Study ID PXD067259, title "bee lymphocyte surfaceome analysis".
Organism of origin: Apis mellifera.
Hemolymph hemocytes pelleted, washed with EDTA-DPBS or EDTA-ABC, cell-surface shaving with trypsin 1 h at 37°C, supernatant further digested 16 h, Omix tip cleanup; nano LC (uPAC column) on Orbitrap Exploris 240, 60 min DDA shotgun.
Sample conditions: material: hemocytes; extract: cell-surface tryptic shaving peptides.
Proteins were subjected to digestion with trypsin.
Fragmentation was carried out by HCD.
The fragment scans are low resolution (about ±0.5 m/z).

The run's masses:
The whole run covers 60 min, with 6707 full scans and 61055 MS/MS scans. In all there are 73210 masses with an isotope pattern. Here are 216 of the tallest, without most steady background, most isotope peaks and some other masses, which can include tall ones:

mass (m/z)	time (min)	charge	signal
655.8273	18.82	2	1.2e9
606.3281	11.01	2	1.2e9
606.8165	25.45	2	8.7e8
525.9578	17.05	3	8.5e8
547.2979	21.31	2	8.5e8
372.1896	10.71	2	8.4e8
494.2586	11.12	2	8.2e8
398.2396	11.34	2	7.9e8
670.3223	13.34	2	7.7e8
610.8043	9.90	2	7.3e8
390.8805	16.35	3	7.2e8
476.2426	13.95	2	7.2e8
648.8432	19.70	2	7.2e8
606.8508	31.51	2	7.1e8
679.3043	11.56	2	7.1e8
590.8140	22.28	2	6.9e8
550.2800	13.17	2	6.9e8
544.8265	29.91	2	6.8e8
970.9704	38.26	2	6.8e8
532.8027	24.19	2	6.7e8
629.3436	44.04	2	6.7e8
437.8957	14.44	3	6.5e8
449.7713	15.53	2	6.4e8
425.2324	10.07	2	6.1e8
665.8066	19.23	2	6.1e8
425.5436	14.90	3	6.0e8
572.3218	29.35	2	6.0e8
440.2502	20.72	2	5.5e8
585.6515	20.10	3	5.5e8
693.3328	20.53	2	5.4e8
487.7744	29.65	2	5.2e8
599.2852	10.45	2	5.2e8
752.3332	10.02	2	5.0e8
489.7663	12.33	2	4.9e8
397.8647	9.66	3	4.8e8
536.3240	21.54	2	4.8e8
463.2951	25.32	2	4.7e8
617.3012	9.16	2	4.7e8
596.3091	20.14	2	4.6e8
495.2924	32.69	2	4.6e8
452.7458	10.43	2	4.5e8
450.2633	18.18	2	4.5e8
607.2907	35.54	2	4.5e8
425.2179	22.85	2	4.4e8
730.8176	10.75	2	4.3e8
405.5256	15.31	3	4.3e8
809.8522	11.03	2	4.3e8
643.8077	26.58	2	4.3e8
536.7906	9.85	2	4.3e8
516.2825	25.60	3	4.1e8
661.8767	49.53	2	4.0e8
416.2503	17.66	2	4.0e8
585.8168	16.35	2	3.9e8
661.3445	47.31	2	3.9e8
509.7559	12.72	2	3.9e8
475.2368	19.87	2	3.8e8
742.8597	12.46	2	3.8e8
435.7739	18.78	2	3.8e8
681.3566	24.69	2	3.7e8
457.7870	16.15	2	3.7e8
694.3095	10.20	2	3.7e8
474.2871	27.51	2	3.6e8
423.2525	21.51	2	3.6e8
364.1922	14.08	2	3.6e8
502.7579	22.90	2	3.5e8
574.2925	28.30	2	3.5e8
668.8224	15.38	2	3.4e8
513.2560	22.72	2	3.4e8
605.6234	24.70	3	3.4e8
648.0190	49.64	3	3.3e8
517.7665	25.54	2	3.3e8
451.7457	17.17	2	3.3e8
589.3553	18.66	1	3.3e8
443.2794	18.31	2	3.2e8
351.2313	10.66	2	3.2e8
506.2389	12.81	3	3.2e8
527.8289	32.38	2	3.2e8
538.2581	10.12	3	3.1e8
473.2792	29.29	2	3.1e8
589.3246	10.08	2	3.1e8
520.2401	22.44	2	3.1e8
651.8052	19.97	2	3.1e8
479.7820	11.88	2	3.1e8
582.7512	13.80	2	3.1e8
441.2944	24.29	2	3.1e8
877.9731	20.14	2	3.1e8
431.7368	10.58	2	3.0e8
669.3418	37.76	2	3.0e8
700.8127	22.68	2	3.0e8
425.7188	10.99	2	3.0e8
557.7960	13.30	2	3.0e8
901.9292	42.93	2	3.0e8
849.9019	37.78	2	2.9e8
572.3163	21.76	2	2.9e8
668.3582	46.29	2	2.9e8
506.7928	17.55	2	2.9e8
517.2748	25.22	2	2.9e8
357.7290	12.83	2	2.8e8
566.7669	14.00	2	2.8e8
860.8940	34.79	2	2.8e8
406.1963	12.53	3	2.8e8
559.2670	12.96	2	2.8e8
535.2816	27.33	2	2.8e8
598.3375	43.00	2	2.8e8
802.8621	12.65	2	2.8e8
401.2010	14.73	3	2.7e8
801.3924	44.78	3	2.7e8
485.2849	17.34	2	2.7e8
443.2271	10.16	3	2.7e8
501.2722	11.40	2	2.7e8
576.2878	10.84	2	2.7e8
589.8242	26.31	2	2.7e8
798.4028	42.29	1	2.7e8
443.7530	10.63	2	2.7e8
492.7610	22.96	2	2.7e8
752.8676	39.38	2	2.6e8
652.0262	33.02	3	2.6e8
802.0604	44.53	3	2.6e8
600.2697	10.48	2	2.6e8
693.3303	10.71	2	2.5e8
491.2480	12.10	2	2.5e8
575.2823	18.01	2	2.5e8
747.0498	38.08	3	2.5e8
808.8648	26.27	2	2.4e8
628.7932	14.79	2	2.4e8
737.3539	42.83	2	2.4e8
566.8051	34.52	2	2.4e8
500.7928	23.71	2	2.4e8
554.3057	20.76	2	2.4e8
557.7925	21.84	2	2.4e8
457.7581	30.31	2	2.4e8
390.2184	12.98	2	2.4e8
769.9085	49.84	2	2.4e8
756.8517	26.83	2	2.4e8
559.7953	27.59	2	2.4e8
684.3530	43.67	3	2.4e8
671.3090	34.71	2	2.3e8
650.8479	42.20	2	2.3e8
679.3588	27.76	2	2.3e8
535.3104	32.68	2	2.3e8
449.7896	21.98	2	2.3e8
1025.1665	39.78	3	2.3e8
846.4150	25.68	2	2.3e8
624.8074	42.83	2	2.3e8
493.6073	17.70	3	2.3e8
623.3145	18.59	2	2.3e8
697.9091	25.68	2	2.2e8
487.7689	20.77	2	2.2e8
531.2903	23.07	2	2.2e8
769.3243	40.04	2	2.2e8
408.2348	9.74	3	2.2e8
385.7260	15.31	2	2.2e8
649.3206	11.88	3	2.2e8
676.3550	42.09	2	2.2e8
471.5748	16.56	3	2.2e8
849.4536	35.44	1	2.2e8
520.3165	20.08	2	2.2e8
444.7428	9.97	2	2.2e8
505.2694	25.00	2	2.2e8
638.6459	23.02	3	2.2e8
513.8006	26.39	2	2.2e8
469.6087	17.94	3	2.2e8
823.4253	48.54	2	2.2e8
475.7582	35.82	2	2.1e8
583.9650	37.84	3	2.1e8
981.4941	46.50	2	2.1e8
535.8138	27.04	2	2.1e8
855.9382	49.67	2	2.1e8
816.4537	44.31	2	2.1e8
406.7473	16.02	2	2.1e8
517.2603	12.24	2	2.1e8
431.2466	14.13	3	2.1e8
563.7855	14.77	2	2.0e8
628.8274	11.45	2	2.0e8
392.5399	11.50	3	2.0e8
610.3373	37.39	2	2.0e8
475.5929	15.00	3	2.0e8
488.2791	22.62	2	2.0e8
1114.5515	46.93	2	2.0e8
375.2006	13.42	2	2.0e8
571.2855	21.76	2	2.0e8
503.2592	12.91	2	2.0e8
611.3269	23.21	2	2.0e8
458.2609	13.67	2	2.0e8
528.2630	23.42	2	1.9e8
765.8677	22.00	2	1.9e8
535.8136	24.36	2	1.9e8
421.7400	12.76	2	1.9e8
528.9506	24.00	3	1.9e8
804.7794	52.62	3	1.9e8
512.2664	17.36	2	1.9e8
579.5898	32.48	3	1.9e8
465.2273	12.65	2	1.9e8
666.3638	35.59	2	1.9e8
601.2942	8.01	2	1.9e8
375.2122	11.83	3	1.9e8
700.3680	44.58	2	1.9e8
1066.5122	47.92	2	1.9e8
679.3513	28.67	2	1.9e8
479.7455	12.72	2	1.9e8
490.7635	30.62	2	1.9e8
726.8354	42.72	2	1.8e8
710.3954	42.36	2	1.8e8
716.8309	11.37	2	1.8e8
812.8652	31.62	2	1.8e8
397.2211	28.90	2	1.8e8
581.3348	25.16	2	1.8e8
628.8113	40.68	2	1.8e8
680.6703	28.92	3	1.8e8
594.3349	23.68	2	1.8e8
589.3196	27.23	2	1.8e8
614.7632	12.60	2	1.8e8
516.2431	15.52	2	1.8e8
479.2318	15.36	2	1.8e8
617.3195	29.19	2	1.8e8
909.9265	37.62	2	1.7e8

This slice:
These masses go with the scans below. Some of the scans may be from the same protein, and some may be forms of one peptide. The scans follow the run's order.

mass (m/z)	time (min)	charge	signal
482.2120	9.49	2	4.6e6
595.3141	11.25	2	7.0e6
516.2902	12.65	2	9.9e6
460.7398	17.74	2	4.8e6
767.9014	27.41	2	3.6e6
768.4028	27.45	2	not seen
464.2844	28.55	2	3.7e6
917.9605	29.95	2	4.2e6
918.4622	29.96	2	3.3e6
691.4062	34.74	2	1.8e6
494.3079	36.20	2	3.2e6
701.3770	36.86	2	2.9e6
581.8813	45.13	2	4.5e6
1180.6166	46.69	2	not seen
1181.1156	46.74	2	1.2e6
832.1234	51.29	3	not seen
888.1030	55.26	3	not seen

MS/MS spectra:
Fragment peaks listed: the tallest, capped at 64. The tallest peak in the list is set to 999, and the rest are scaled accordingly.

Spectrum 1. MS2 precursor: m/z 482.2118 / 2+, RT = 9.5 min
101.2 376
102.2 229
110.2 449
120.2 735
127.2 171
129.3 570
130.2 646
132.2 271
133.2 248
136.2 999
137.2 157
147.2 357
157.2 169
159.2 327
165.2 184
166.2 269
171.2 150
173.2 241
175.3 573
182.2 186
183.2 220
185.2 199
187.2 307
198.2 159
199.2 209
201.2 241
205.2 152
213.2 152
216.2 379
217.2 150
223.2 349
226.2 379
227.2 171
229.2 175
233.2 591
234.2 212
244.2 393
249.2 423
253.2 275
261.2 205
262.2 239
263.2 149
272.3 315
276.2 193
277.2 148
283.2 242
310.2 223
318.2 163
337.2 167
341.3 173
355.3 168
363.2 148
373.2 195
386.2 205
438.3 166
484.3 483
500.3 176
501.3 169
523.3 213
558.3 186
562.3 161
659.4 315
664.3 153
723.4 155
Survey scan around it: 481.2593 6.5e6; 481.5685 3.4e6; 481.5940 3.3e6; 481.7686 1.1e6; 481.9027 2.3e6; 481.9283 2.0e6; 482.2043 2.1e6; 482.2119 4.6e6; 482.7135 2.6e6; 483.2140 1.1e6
Assignment: no reliable match

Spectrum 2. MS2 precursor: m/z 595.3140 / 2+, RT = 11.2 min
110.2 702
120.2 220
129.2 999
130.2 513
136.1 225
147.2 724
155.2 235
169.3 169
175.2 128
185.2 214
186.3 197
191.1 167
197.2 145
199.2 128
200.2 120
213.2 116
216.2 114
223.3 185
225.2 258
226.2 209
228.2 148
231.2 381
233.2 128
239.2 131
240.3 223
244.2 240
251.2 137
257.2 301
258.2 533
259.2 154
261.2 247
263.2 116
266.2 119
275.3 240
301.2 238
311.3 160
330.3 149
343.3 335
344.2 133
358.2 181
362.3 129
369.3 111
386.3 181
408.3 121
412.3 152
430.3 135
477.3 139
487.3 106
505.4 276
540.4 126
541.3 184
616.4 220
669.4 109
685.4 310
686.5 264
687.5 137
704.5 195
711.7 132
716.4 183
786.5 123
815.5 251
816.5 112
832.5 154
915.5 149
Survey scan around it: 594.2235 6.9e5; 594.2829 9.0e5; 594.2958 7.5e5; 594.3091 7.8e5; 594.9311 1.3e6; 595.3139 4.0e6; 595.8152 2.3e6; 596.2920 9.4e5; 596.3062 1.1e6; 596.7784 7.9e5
Assignment: QVFDLTQGGPK
Reliability: likely
Could also be: DMQQIALDKK (unlikely)
From: Diacylglycerol kinase (LOC413071, A0A7M7L9B1), if the peptide is right
Interpreted peaks under the best match: [(129.2, "y(1)-H2O"), (147.2, "y(1)"), (815.5, "y(8)"), (244.2, "y(2)"), (301.2, "y(3)"), (120.2, "Imm-F"), (704.5, "b(6)"), (358.2, "y(4) or b(3)-NH3"), (832.5, "b(7)"), (228.2, "b(2)"), (816.5, "y(8) M+1")]

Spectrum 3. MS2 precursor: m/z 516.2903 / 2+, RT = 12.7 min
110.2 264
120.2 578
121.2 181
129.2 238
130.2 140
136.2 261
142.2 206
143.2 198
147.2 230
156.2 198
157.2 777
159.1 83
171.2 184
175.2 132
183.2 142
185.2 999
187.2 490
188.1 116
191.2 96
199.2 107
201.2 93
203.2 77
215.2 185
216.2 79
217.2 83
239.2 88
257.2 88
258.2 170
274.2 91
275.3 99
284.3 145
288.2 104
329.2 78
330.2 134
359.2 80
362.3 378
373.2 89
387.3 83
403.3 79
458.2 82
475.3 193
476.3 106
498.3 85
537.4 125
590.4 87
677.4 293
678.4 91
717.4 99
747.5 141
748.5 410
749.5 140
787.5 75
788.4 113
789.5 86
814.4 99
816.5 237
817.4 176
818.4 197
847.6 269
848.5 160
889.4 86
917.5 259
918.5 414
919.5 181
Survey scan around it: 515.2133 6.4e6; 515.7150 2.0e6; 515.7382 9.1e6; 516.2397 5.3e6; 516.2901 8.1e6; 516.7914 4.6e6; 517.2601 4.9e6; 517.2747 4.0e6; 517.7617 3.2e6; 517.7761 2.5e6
Assignment: IAVASDISQK
Reliability: confident
From: WD repeat-containing protein 43 (LOC409353, A0A7M7GYA2)
Interpreted peaks: [(185.2, "b(2)"), (157.2, "a(2)"), (918.5, "y(9)"), (748.5, "y(7)"), (362.3, "y(3)"), (677.4, "y(6)"), (847.6, "y(8)"), (147.2, "y(1)"), (475.3, "y(4)"), (919.5, "y(9) M+1"), (258.2, "y(2)-NH3"), (848.5, "y(8) M+1"), (284.3, "b(3)"), (749.5, "y(7) M+1"), (275.3, "y(2)"), (678.4, "y(6) M+1"), (257.2, "y(2)-H2O"), (590.4, "y(5)")]

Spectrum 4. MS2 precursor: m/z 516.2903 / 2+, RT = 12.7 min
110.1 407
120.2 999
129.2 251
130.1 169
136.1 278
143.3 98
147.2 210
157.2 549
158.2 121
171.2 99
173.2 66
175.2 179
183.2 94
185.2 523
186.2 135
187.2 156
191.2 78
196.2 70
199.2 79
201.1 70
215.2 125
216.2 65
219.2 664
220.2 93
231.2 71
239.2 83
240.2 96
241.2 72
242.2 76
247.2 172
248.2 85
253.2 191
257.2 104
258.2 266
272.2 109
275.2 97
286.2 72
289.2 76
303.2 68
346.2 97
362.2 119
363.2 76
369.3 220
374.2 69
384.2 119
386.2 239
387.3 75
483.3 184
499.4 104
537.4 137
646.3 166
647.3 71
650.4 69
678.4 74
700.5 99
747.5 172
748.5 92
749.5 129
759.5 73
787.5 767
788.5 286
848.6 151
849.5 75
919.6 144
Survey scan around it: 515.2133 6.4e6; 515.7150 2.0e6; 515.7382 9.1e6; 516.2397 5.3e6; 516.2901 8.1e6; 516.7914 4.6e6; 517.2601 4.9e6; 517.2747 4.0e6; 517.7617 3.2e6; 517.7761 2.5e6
Same precursor as scan 3 and at about the same time. The peaks in common include scan 3's b(2), y(1), y(2) and y(3).
Assignment: IAVASDISQK
Reliability: likely
From: WD repeat-containing protein 43 (LOC409353, A0A7M7GYA2), if the peptide is right
Interpreted peaks: [(157.2, "a(2)"), (185.2, "b(2)"), (258.2, "y(2)-NH3"), (129.2, "y(1)-H2O"), (147.2, "y(1)"), (362.2, "y(3)"), (257.2, "y(2)-H2O"), (275.2, "y(2)")]

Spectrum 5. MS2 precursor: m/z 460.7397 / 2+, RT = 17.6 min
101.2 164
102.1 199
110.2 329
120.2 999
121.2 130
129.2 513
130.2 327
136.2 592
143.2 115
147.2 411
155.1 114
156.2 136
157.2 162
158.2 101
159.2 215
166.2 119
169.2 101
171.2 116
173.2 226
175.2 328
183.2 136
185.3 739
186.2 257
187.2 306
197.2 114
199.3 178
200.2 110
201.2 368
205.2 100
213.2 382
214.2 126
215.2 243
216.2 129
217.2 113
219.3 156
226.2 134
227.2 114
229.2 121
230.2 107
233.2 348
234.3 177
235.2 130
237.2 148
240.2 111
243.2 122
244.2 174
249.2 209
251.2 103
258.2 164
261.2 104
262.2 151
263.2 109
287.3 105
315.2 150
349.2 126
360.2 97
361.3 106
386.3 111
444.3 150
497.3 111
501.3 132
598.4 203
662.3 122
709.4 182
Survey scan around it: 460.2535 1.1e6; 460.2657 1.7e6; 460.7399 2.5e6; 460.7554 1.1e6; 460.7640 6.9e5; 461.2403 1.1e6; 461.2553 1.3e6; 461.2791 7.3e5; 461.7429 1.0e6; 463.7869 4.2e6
Assignment: VIPDFSDK
Reliability: unlikely
From: WD repeat-containing protein 43 (LOC409353, A0A7M7GYA2), if the peptide is right
Interpreted peaks: [(120.2, "Imm-F"), (185.3, "a(2)"), (129.2, "y(1)-H2O"), (147.2, "y(1)"), (213.2, "b(2)"), (262.2, "y(2)"), (349.2, "y(3)")]

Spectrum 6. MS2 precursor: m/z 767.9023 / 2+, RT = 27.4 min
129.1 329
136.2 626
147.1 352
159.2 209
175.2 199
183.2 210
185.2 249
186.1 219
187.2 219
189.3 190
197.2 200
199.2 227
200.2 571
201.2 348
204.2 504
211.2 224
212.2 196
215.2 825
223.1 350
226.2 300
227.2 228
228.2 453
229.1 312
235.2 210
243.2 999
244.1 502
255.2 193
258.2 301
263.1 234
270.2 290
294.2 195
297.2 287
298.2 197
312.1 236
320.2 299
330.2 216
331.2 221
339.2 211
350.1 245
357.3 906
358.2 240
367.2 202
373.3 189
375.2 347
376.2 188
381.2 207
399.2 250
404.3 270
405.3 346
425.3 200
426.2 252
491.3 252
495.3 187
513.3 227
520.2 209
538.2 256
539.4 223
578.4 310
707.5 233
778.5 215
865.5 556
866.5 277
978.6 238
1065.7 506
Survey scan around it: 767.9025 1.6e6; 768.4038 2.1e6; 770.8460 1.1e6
Assignment: LENLSLSAESSSIGK
Reliability: confident
From: WD repeat-containing protein 43 (LOC409353, A0A7M7GYA2)
Interpreted peaks: [(243.2, "b(2)"), (357.3, "b(3)"), (215.2, "a(2)"), (865.5, "y(9)"), (1065.7, "y(11)"), (204.2, "y(2)"), (147.1, "y(1)"), (129.1, "y(1)-H2O"), (578.4, "y(6)"), (866.5, "y(9) M+1"), (404.3, "y(4)"), (491.3, "y(5)"), (358.2, "b(3) M+1"), (978.6, "y(10)"), (707.5, "y(7)"), (187.2, "y(2)-NH3"), (778.5, "y(8)"), (339.2, "b(3)-H2O")]

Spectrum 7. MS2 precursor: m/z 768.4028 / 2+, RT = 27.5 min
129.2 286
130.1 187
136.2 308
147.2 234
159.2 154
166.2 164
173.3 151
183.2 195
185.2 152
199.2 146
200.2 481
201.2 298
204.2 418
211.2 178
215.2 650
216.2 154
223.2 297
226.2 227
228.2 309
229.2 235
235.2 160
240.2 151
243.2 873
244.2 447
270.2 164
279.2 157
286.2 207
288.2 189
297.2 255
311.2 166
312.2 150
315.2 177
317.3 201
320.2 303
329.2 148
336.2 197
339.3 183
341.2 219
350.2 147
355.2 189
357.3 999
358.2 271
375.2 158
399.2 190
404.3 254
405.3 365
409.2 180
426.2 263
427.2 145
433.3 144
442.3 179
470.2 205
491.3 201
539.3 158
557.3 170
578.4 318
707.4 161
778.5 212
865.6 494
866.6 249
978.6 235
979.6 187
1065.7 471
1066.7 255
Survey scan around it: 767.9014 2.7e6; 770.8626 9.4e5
Assignment: LENLSLSAESSSIGK selected as M+1
Reliability: confident
From: WD repeat-containing protein 43 (LOC409353, A0A7M7GYA2)
Interpreted peaks: [(357.3, "b(3)"), (243.2, "b(2)"), (215.2, "a(2)"), (865.6, "y(9)"), (1065.7, "y(11)"), (204.2, "y(2)"), (578.4, "y(6)"), (129.2, "y(1)-H2O"), (358.2, "b(3) M+1"), (1066.7, "y(11) M+1"), (404.3, "y(4)"), (866.6, "y(9) M+1"), (978.6, "y(10)"), (147.2, "y(1)"), (778.5, "y(8)"), (470.2, "b(4)"), (317.3, "y(3)"), (491.3, "y(5)"), (979.6, "y(10) M+1"), (339.3, "b(3)-H2O"), (442.3, "a(4)"), (557.3, "b(5)"), (707.4, "y(7)"), (539.3, "b(5)-H2O"), (329.2, "a(3)"), (433.3, "y(9)²⁺")]

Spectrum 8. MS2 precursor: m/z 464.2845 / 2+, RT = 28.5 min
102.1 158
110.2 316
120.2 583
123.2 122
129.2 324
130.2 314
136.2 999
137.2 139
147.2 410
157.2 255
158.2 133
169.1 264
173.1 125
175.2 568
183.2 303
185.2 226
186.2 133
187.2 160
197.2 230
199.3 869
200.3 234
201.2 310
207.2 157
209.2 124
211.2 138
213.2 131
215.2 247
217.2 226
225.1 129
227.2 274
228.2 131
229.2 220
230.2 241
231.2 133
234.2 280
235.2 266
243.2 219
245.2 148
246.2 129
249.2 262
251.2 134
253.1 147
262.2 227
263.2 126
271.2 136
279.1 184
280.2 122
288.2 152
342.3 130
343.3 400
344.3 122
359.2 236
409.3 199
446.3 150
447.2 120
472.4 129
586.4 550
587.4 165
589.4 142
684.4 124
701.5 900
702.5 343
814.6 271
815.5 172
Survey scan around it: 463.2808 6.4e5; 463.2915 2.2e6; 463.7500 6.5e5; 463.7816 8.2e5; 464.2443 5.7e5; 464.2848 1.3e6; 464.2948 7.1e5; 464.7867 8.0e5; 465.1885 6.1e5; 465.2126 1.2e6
Assignment: SAAILIPSR
Reliability: probable
From: GATOR complex protein DEPDC5 isoform X1 (LOC100576879, A0A7M7MSQ1)
Interpreted peaks: [(175.2, "y(1)"), (343.3, "b(4)"), (157.2, "y(1)-H2O"), (230.2, "b(3)"), (359.2, "y(3)"), (262.2, "y(2)"), (245.2, "y(2)-NH3"), (472.4, "y(4)")]

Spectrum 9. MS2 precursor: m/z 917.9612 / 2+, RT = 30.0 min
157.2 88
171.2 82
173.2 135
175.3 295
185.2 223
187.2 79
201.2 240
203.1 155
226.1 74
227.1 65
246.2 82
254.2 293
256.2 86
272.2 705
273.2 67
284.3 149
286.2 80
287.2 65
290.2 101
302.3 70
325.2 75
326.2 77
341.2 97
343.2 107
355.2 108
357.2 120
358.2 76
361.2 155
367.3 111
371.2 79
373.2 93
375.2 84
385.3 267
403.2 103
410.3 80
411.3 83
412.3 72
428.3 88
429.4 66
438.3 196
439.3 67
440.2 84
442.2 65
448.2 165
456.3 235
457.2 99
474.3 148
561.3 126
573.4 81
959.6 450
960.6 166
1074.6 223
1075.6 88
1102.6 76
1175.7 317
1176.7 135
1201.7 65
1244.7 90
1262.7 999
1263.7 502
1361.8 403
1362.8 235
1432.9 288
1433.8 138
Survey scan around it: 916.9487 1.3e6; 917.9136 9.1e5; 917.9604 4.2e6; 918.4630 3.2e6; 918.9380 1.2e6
Assignment: TTSLAVSTDGNNLLSGER
Reliability: confident
From: WD repeat-containing protein 43 (LOC409353, A0A7M7GYA2)
Interpreted peaks: [(1262.7, "y(12)"), (272.2, "b(3)-H2O"), (1263.7, "y(12) M+1"), (959.6, "y(9)"), (1361.8, "y(13)"), (1175.7, "y(11)"), (175.3, "y(1) or a(2)"), (1432.9, "y(14)"), (385.3, "b(4)-H2O"), (456.3, "b(5)-H2O"), (1362.8, "y(13) M+1"), (1074.6, "y(10)"), (185.2, "b(2)-H2O"), (960.6, "y(9) M+1"), (448.2, "y(4)"), (203.1, "b(2)"), (361.2, "y(3)"), (474.3, "b(5)"), (1433.8, "y(14) M+1"), (1176.7, "y(11) M+1"), (561.3, "y(5)"), (403.2, "b(4)"), (290.2, "b(3)"), (457.2, "b(5)-H2O M+1"), (1244.7, "y(12)-H2O"), (1075.6, "y(10) M+1"), (157.2, "y(1)-H2O"), (375.2, "a(4)"), (573.4, "b(6)"), (286.2, "y(2)-H2O")]

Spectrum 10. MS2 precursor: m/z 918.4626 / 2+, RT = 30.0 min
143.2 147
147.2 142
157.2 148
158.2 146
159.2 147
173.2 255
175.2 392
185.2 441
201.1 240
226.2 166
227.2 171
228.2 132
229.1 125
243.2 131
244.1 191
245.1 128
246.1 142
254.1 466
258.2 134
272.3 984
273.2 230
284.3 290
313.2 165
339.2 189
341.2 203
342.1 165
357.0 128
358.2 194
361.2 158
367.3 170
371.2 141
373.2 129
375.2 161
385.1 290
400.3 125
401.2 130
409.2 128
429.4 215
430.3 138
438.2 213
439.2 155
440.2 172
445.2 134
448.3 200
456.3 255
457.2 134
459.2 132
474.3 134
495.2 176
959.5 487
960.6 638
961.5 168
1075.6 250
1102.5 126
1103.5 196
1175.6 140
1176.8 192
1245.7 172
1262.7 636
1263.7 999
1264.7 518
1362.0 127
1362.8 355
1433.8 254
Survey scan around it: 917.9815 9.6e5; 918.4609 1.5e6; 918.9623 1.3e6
Assignment: TTSLAVSTDGNNLLSGER selected as M+1
Reliability: probable
From: WD repeat-containing protein 43 (LOC409353, A0A7M7GYA2)
Interpreted peaks: [(272.3, "b(3)-H2O"), (1262.7, "y(12)"), (959.5, "y(9)"), (185.2, "b(2)-H2O"), (175.2, "y(1) or a(2)"), (385.1, "b(4)-H2O"), (456.3, "b(5)-H2O"), (448.3, "y(4)"), (1245.7, "y(12)-NH3"), (375.2, "a(4)"), (361.2, "y(3)"), (157.2, "y(1)-H2O"), (1175.6, "y(11)"), (474.3, "b(5)")]

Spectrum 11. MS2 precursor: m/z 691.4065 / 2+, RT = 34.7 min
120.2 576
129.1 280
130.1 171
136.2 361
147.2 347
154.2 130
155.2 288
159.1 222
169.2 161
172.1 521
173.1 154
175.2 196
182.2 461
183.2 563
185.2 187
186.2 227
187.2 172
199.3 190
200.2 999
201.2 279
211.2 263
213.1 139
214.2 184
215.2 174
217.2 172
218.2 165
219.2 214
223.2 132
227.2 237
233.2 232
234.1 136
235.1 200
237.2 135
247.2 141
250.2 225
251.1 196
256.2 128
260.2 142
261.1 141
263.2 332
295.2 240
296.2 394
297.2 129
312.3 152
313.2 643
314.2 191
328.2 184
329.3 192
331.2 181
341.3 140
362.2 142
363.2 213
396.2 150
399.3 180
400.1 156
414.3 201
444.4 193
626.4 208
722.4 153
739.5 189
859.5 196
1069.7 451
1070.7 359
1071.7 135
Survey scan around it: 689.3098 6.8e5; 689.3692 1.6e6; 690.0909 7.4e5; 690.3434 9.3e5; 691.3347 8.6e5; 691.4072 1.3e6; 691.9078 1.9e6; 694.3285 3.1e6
Assignment: QAIPITNAELLAK
Reliability: confident
From: Serine/threonine-protein phosphatase 4 regulatory subunit 3 isoform X1 (410056, A0A7M7GVE2)
Interpreted peaks: [(200.2, "b(2)"), (313.2, "b(3)"), (183.2, "b(2)-NH3"), (172.1, "a(2)"), (182.2, "b(2)-H2O"), (1069.7, "y(10)"), (296.2, "b(3)-NH3"), (1070.7, "y(10) M+1"), (147.2, "y(1)"), (129.1, "y(1)-H2O"), (295.2, "b(3)-H2O"), (626.4, "y(6)-H2O"), (859.5, "y(8)"), (444.4, "y(4)"), (331.2, "y(3)")]

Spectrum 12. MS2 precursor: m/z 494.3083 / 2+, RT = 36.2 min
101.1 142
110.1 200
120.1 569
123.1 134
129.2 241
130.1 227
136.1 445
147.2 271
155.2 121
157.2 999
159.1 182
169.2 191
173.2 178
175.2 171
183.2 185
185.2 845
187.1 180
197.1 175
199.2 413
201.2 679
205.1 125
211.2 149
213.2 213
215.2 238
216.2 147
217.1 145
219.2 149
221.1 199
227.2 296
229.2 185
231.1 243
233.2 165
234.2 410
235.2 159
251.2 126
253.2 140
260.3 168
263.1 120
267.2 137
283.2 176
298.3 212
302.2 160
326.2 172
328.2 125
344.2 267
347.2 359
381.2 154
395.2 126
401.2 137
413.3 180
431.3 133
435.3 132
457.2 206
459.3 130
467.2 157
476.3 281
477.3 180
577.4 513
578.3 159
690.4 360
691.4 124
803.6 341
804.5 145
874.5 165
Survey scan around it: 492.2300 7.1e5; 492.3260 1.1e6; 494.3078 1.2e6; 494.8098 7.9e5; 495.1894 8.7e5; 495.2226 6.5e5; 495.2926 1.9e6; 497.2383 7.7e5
Assignment: LALLTELSK
Reliability: confident
From: WD repeat-containing protein 43 (LOC409353, A0A7M7GYA2)
Interpreted peaks: [(157.2, "a(2)"), (185.2, "b(2)"), (577.4, "y(5)"), (234.2, "y(2)"), (690.4, "y(6)"), (347.2, "y(3)"), (803.6, "y(7)"), (476.3, "y(4)"), (147.2, "y(1)"), (129.2, "y(1)-H2O"), (298.3, "b(3)"), (874.5, "y(8)"), (578.3, "y(5) M+1"), (804.5, "y(7) M+1"), (459.3, "y(4)-NH3"), (691.4, "y(6) M+1")]

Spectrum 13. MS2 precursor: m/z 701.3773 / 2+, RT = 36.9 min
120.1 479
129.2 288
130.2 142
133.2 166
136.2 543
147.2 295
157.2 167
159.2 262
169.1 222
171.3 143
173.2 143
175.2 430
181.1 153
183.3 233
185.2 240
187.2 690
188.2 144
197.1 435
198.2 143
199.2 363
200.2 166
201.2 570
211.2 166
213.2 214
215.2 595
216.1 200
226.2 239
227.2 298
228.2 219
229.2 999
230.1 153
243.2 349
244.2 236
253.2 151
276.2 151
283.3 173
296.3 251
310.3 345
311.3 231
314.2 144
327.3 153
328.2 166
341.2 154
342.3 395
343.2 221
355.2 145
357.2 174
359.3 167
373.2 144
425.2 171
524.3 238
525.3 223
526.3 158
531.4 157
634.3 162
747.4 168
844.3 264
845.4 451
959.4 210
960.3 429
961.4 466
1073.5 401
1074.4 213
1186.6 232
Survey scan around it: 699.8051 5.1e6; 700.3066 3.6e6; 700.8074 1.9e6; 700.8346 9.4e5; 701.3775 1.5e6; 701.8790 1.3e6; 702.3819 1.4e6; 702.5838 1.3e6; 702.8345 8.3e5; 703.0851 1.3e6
Assignment: VEIVTLIQDDEK
Reliability: confident
From: Serine/threonine-protein phosphatase 4 regulatory subunit 3 isoform X1 (410056, A0A7M7GVE2)
Interpreted peaks: [(229.2, "b(2)"), (201.2, "a(2)"), (961.4, "y(8)"), (342.3, "b(3)"), (147.2, "y(1)"), (129.2, "y(1)-H2O"), (524.3, "b(5)-H2O"), (747.4, "y(6)"), (211.2, "b(2)-H2O"), (634.3, "y(5)"), (276.2, "y(2)"), (314.2, "a(3)"), (373.2, "y(3)-H2O")]

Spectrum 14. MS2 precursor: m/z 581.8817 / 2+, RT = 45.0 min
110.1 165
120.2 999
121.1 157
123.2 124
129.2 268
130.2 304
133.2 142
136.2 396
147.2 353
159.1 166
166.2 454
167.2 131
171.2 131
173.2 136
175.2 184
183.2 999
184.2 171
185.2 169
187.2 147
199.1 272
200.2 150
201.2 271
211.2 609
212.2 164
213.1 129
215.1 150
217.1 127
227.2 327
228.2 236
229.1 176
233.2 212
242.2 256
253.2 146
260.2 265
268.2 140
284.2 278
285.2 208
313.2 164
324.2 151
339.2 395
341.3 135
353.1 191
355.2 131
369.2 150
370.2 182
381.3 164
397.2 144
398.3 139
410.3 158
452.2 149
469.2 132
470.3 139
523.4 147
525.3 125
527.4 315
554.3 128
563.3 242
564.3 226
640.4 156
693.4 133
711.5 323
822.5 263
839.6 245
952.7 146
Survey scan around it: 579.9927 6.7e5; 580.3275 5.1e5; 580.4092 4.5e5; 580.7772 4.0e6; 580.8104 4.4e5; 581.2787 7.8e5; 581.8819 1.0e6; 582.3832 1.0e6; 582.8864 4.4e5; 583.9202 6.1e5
Assignment: LPIQAIGPLLK
Reliability: confident
From: WD repeat-containing protein 43 (LOC409353, A0A7M7GYA2)
Interpreted peaks: [(183.2, "a(2)"), (211.2, "b(2)"), (147.2, "y(1)"), (711.5, "y(7)"), (527.4, "y(5)"), (130.2, "y(1)-NH3"), (260.2, "y(2)"), (822.5, "y(8)-NH3"), (242.2, "y(2)-H2O"), (839.6, "y(8)"), (640.4, "y(6)"), (324.2, "b(3)"), (452.2, "b(4)"), (523.4, "b(5)"), (952.7, "y(9)"), (470.3, "y(4)"), (693.4, "b(7)")]

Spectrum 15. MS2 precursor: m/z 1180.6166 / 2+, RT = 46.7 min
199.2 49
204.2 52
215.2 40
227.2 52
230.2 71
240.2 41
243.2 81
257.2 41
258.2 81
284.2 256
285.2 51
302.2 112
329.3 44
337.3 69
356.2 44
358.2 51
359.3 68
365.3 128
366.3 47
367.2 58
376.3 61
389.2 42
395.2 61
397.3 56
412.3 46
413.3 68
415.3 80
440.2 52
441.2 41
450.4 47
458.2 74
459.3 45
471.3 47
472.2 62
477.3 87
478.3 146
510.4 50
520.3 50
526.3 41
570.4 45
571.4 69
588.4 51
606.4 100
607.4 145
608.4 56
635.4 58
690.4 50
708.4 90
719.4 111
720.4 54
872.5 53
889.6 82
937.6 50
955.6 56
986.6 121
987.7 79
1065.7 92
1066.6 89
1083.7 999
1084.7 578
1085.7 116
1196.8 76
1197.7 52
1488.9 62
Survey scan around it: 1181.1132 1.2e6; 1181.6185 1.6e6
Assignment: STIIEDNVEYLPPGIIETTQK
Reliability: confident
From: WD repeat-containing protein 43 (LOC409353, A0A7M7GYA2)
Interpreted peaks: [(1083.7, "y(10)"), (1084.7, "y(10) M+1"), (284.2, "b(3)-H2O"), (986.6, "y(9)"), (302.2, "b(3)"), (719.4, "y(6)"), (606.4, "y(5)"), (1065.7, "y(10)-H2O"), (477.3, "y(4)"), (889.6, "y(8)"), (258.2, "y(2)-NH3"), (415.3, "b(4)"), (987.7, "y(9) M+1"), (1196.8, "y(11)"), (359.3, "y(3)-NH3"), (1488.9, "y(13)"), (376.3, "y(3)"), (397.3, "b(4)-H2O"), (720.4, "y(6) M+1"), (1197.7, "y(11) M+1"), (588.4, "y(5)-H2O"), (358.2, "y(3)-H2O"), (526.3, "b(5)-H2O"), (257.2, "y(2)-H2O")]

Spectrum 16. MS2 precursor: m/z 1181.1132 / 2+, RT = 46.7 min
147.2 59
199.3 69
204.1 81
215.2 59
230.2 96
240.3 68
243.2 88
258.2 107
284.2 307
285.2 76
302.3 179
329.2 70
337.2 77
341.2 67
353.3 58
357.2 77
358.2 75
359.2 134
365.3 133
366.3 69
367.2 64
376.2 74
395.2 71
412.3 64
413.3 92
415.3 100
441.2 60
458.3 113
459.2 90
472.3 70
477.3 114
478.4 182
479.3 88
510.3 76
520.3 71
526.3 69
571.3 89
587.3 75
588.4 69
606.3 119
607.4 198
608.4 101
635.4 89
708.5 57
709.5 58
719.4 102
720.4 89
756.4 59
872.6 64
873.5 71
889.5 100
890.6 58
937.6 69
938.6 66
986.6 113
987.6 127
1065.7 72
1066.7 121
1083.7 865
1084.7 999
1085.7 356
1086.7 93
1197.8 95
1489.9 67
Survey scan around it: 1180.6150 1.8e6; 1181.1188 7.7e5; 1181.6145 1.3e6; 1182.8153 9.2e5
Assignment: STIIEDNVEYLPPGIIETTQK selected as M+1
Reliability: probable
Could also be: STIIEDN(deam)VEYLPPGIIETTQK (unlikely)
From: WD repeat-containing protein 43 (LOC409353, A0A7M7GYA2)
Interpreted peaks under the best match: [(1083.7, "y(10)"), (284.2, "b(3)-H2O"), (302.3, "b(3)"), (359.2, "y(3)-NH3"), (606.3, "y(5)"), (477.3, "y(4)"), (986.6, "y(9)"), (258.2, "y(2)-NH3"), (719.4, "y(6)"), (415.3, "b(4)"), (889.5, "y(8)"), (376.2, "y(3)"), (1065.7, "y(10)-H2O"), (526.3, "b(5)-H2O"), (147.2, "y(1)"), (756.4, "b(7)-NH3"), (890.6, "y(8) M+1")]

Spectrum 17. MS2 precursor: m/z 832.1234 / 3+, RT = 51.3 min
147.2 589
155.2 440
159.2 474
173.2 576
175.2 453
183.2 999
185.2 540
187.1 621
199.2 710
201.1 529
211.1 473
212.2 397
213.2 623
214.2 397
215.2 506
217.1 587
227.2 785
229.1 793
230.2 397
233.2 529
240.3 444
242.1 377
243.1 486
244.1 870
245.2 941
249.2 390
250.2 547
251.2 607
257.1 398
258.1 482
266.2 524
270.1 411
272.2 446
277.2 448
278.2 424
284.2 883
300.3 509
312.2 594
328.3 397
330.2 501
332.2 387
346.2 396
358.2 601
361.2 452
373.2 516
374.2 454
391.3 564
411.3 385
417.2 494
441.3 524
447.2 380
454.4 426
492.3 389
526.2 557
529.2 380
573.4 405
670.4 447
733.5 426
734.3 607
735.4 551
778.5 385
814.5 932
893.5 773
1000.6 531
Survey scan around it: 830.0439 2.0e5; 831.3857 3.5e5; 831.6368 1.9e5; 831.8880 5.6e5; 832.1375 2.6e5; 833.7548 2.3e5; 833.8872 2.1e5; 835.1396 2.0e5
Assignment: AGHLLSQADLVELFGPILSSIDAK
Reliability: unlikely
From: WD repeat-containing protein 43 (LOC409353, A0A7M7GYA2), if the peptide is right
Interpreted peaks: [(893.5, "b(9)"), (147.2, "y(1)"), (1000.6, "y(10)"), (266.2, "b(3)"), (733.5, "y(7)"), (492.3, "b(5)"), (778.5, "b(8)")]

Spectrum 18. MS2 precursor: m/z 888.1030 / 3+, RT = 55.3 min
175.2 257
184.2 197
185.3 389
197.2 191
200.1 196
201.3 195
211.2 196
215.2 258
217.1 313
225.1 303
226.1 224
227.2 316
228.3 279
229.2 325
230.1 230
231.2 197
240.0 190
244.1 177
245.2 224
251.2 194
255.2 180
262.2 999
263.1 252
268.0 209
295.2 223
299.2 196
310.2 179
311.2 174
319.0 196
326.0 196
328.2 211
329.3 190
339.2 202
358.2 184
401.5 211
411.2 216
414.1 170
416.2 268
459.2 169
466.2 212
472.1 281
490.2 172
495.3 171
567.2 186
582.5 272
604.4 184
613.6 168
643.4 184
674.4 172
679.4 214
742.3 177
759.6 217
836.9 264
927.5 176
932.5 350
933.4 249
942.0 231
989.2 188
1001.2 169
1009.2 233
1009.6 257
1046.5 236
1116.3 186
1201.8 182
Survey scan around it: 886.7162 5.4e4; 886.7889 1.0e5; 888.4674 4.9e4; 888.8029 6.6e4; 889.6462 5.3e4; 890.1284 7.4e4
Assignment: no peptide assigned

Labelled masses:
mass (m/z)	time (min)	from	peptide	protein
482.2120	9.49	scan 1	not assigned	-
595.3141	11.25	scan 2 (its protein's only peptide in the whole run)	QVFDLTQGGPK (uncertain)	Diacylglycerol kinase (A0A7M7L9B1), if the peptide is right (rests on one peptide)
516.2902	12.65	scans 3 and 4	IAVASDISQK	WD repeat-containing protein 43 (A0A7M7GYA2)
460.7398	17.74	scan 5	VIPDFSDK (only a guess)	WD repeat-containing protein 43 (A0A7M7GYA2), if the peptide is right
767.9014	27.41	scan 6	LENLSLSAESSSIGK	WD repeat-containing protein 43 (A0A7M7GYA2)
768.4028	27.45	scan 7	LENLSLSAESSSIGK selected as M+1	WD repeat-containing protein 43 (A0A7M7GYA2)
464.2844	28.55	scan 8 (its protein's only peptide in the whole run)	SAAILIPSR	GATOR complex protein DEPDC5 isoform X1 (A0A7M7MSQ1) (rests on one peptide)
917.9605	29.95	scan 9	TTSLAVSTDGNNLLSGER	WD repeat-containing protein 43 (A0A7M7GYA2)
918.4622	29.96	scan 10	TTSLAVSTDGNNLLSGER selected as M+1	WD repeat-containing protein 43 (A0A7M7GYA2)
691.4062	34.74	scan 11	QAIPITNAELLAK	Serine/threonine-protein phosphatase 4 regulatory subunit 3 isoform X1 (A0A7M7GVE2)
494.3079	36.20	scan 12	LALLTELSK	WD repeat-containing protein 43 (A0A7M7GYA2)
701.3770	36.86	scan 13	VEIVTLIQDDEK	Serine/threonine-protein phosphatase 4 regulatory subunit 3 isoform X1 (A0A7M7GVE2)
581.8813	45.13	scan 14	LPIQAIGPLLK	WD repeat-containing protein 43 (A0A7M7GYA2)
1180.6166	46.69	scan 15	STIIEDNVEYLPPGIIETTQK	WD repeat-containing protein 43 (A0A7M7GYA2)
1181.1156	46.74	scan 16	STIIEDNVEYLPPGIIETTQK selected as M+1	WD repeat-containing protein 43 (A0A7M7GYA2)
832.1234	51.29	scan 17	AGHLLSQADLVELFGPILSSIDAK (only a guess)	WD repeat-containing protein 43 (A0A7M7GYA2), if the peptide is right
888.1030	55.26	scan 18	not assigned	-

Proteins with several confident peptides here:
- Scans 3, 6, 7, 9, 10, 12, 14, 15 and 16: 6 peptides of WD repeat-containing protein 43 (LOC409353, A0A7M7GYA2). These scans cover residues 158-175, 291-300, 365-385, 401-415, 458-468 and 520-528 of its 623 residues. Scans 4, 5 and 17 may belong here too.
- Scans 11 and 13: 2 peptides of Serine/threonine-protein phosphatase 4 regulatory subunit 3 isoform X1 (410056, A0A7M7GVE2). These scans cover residues 250-262 and 300-311 of its 812 residues.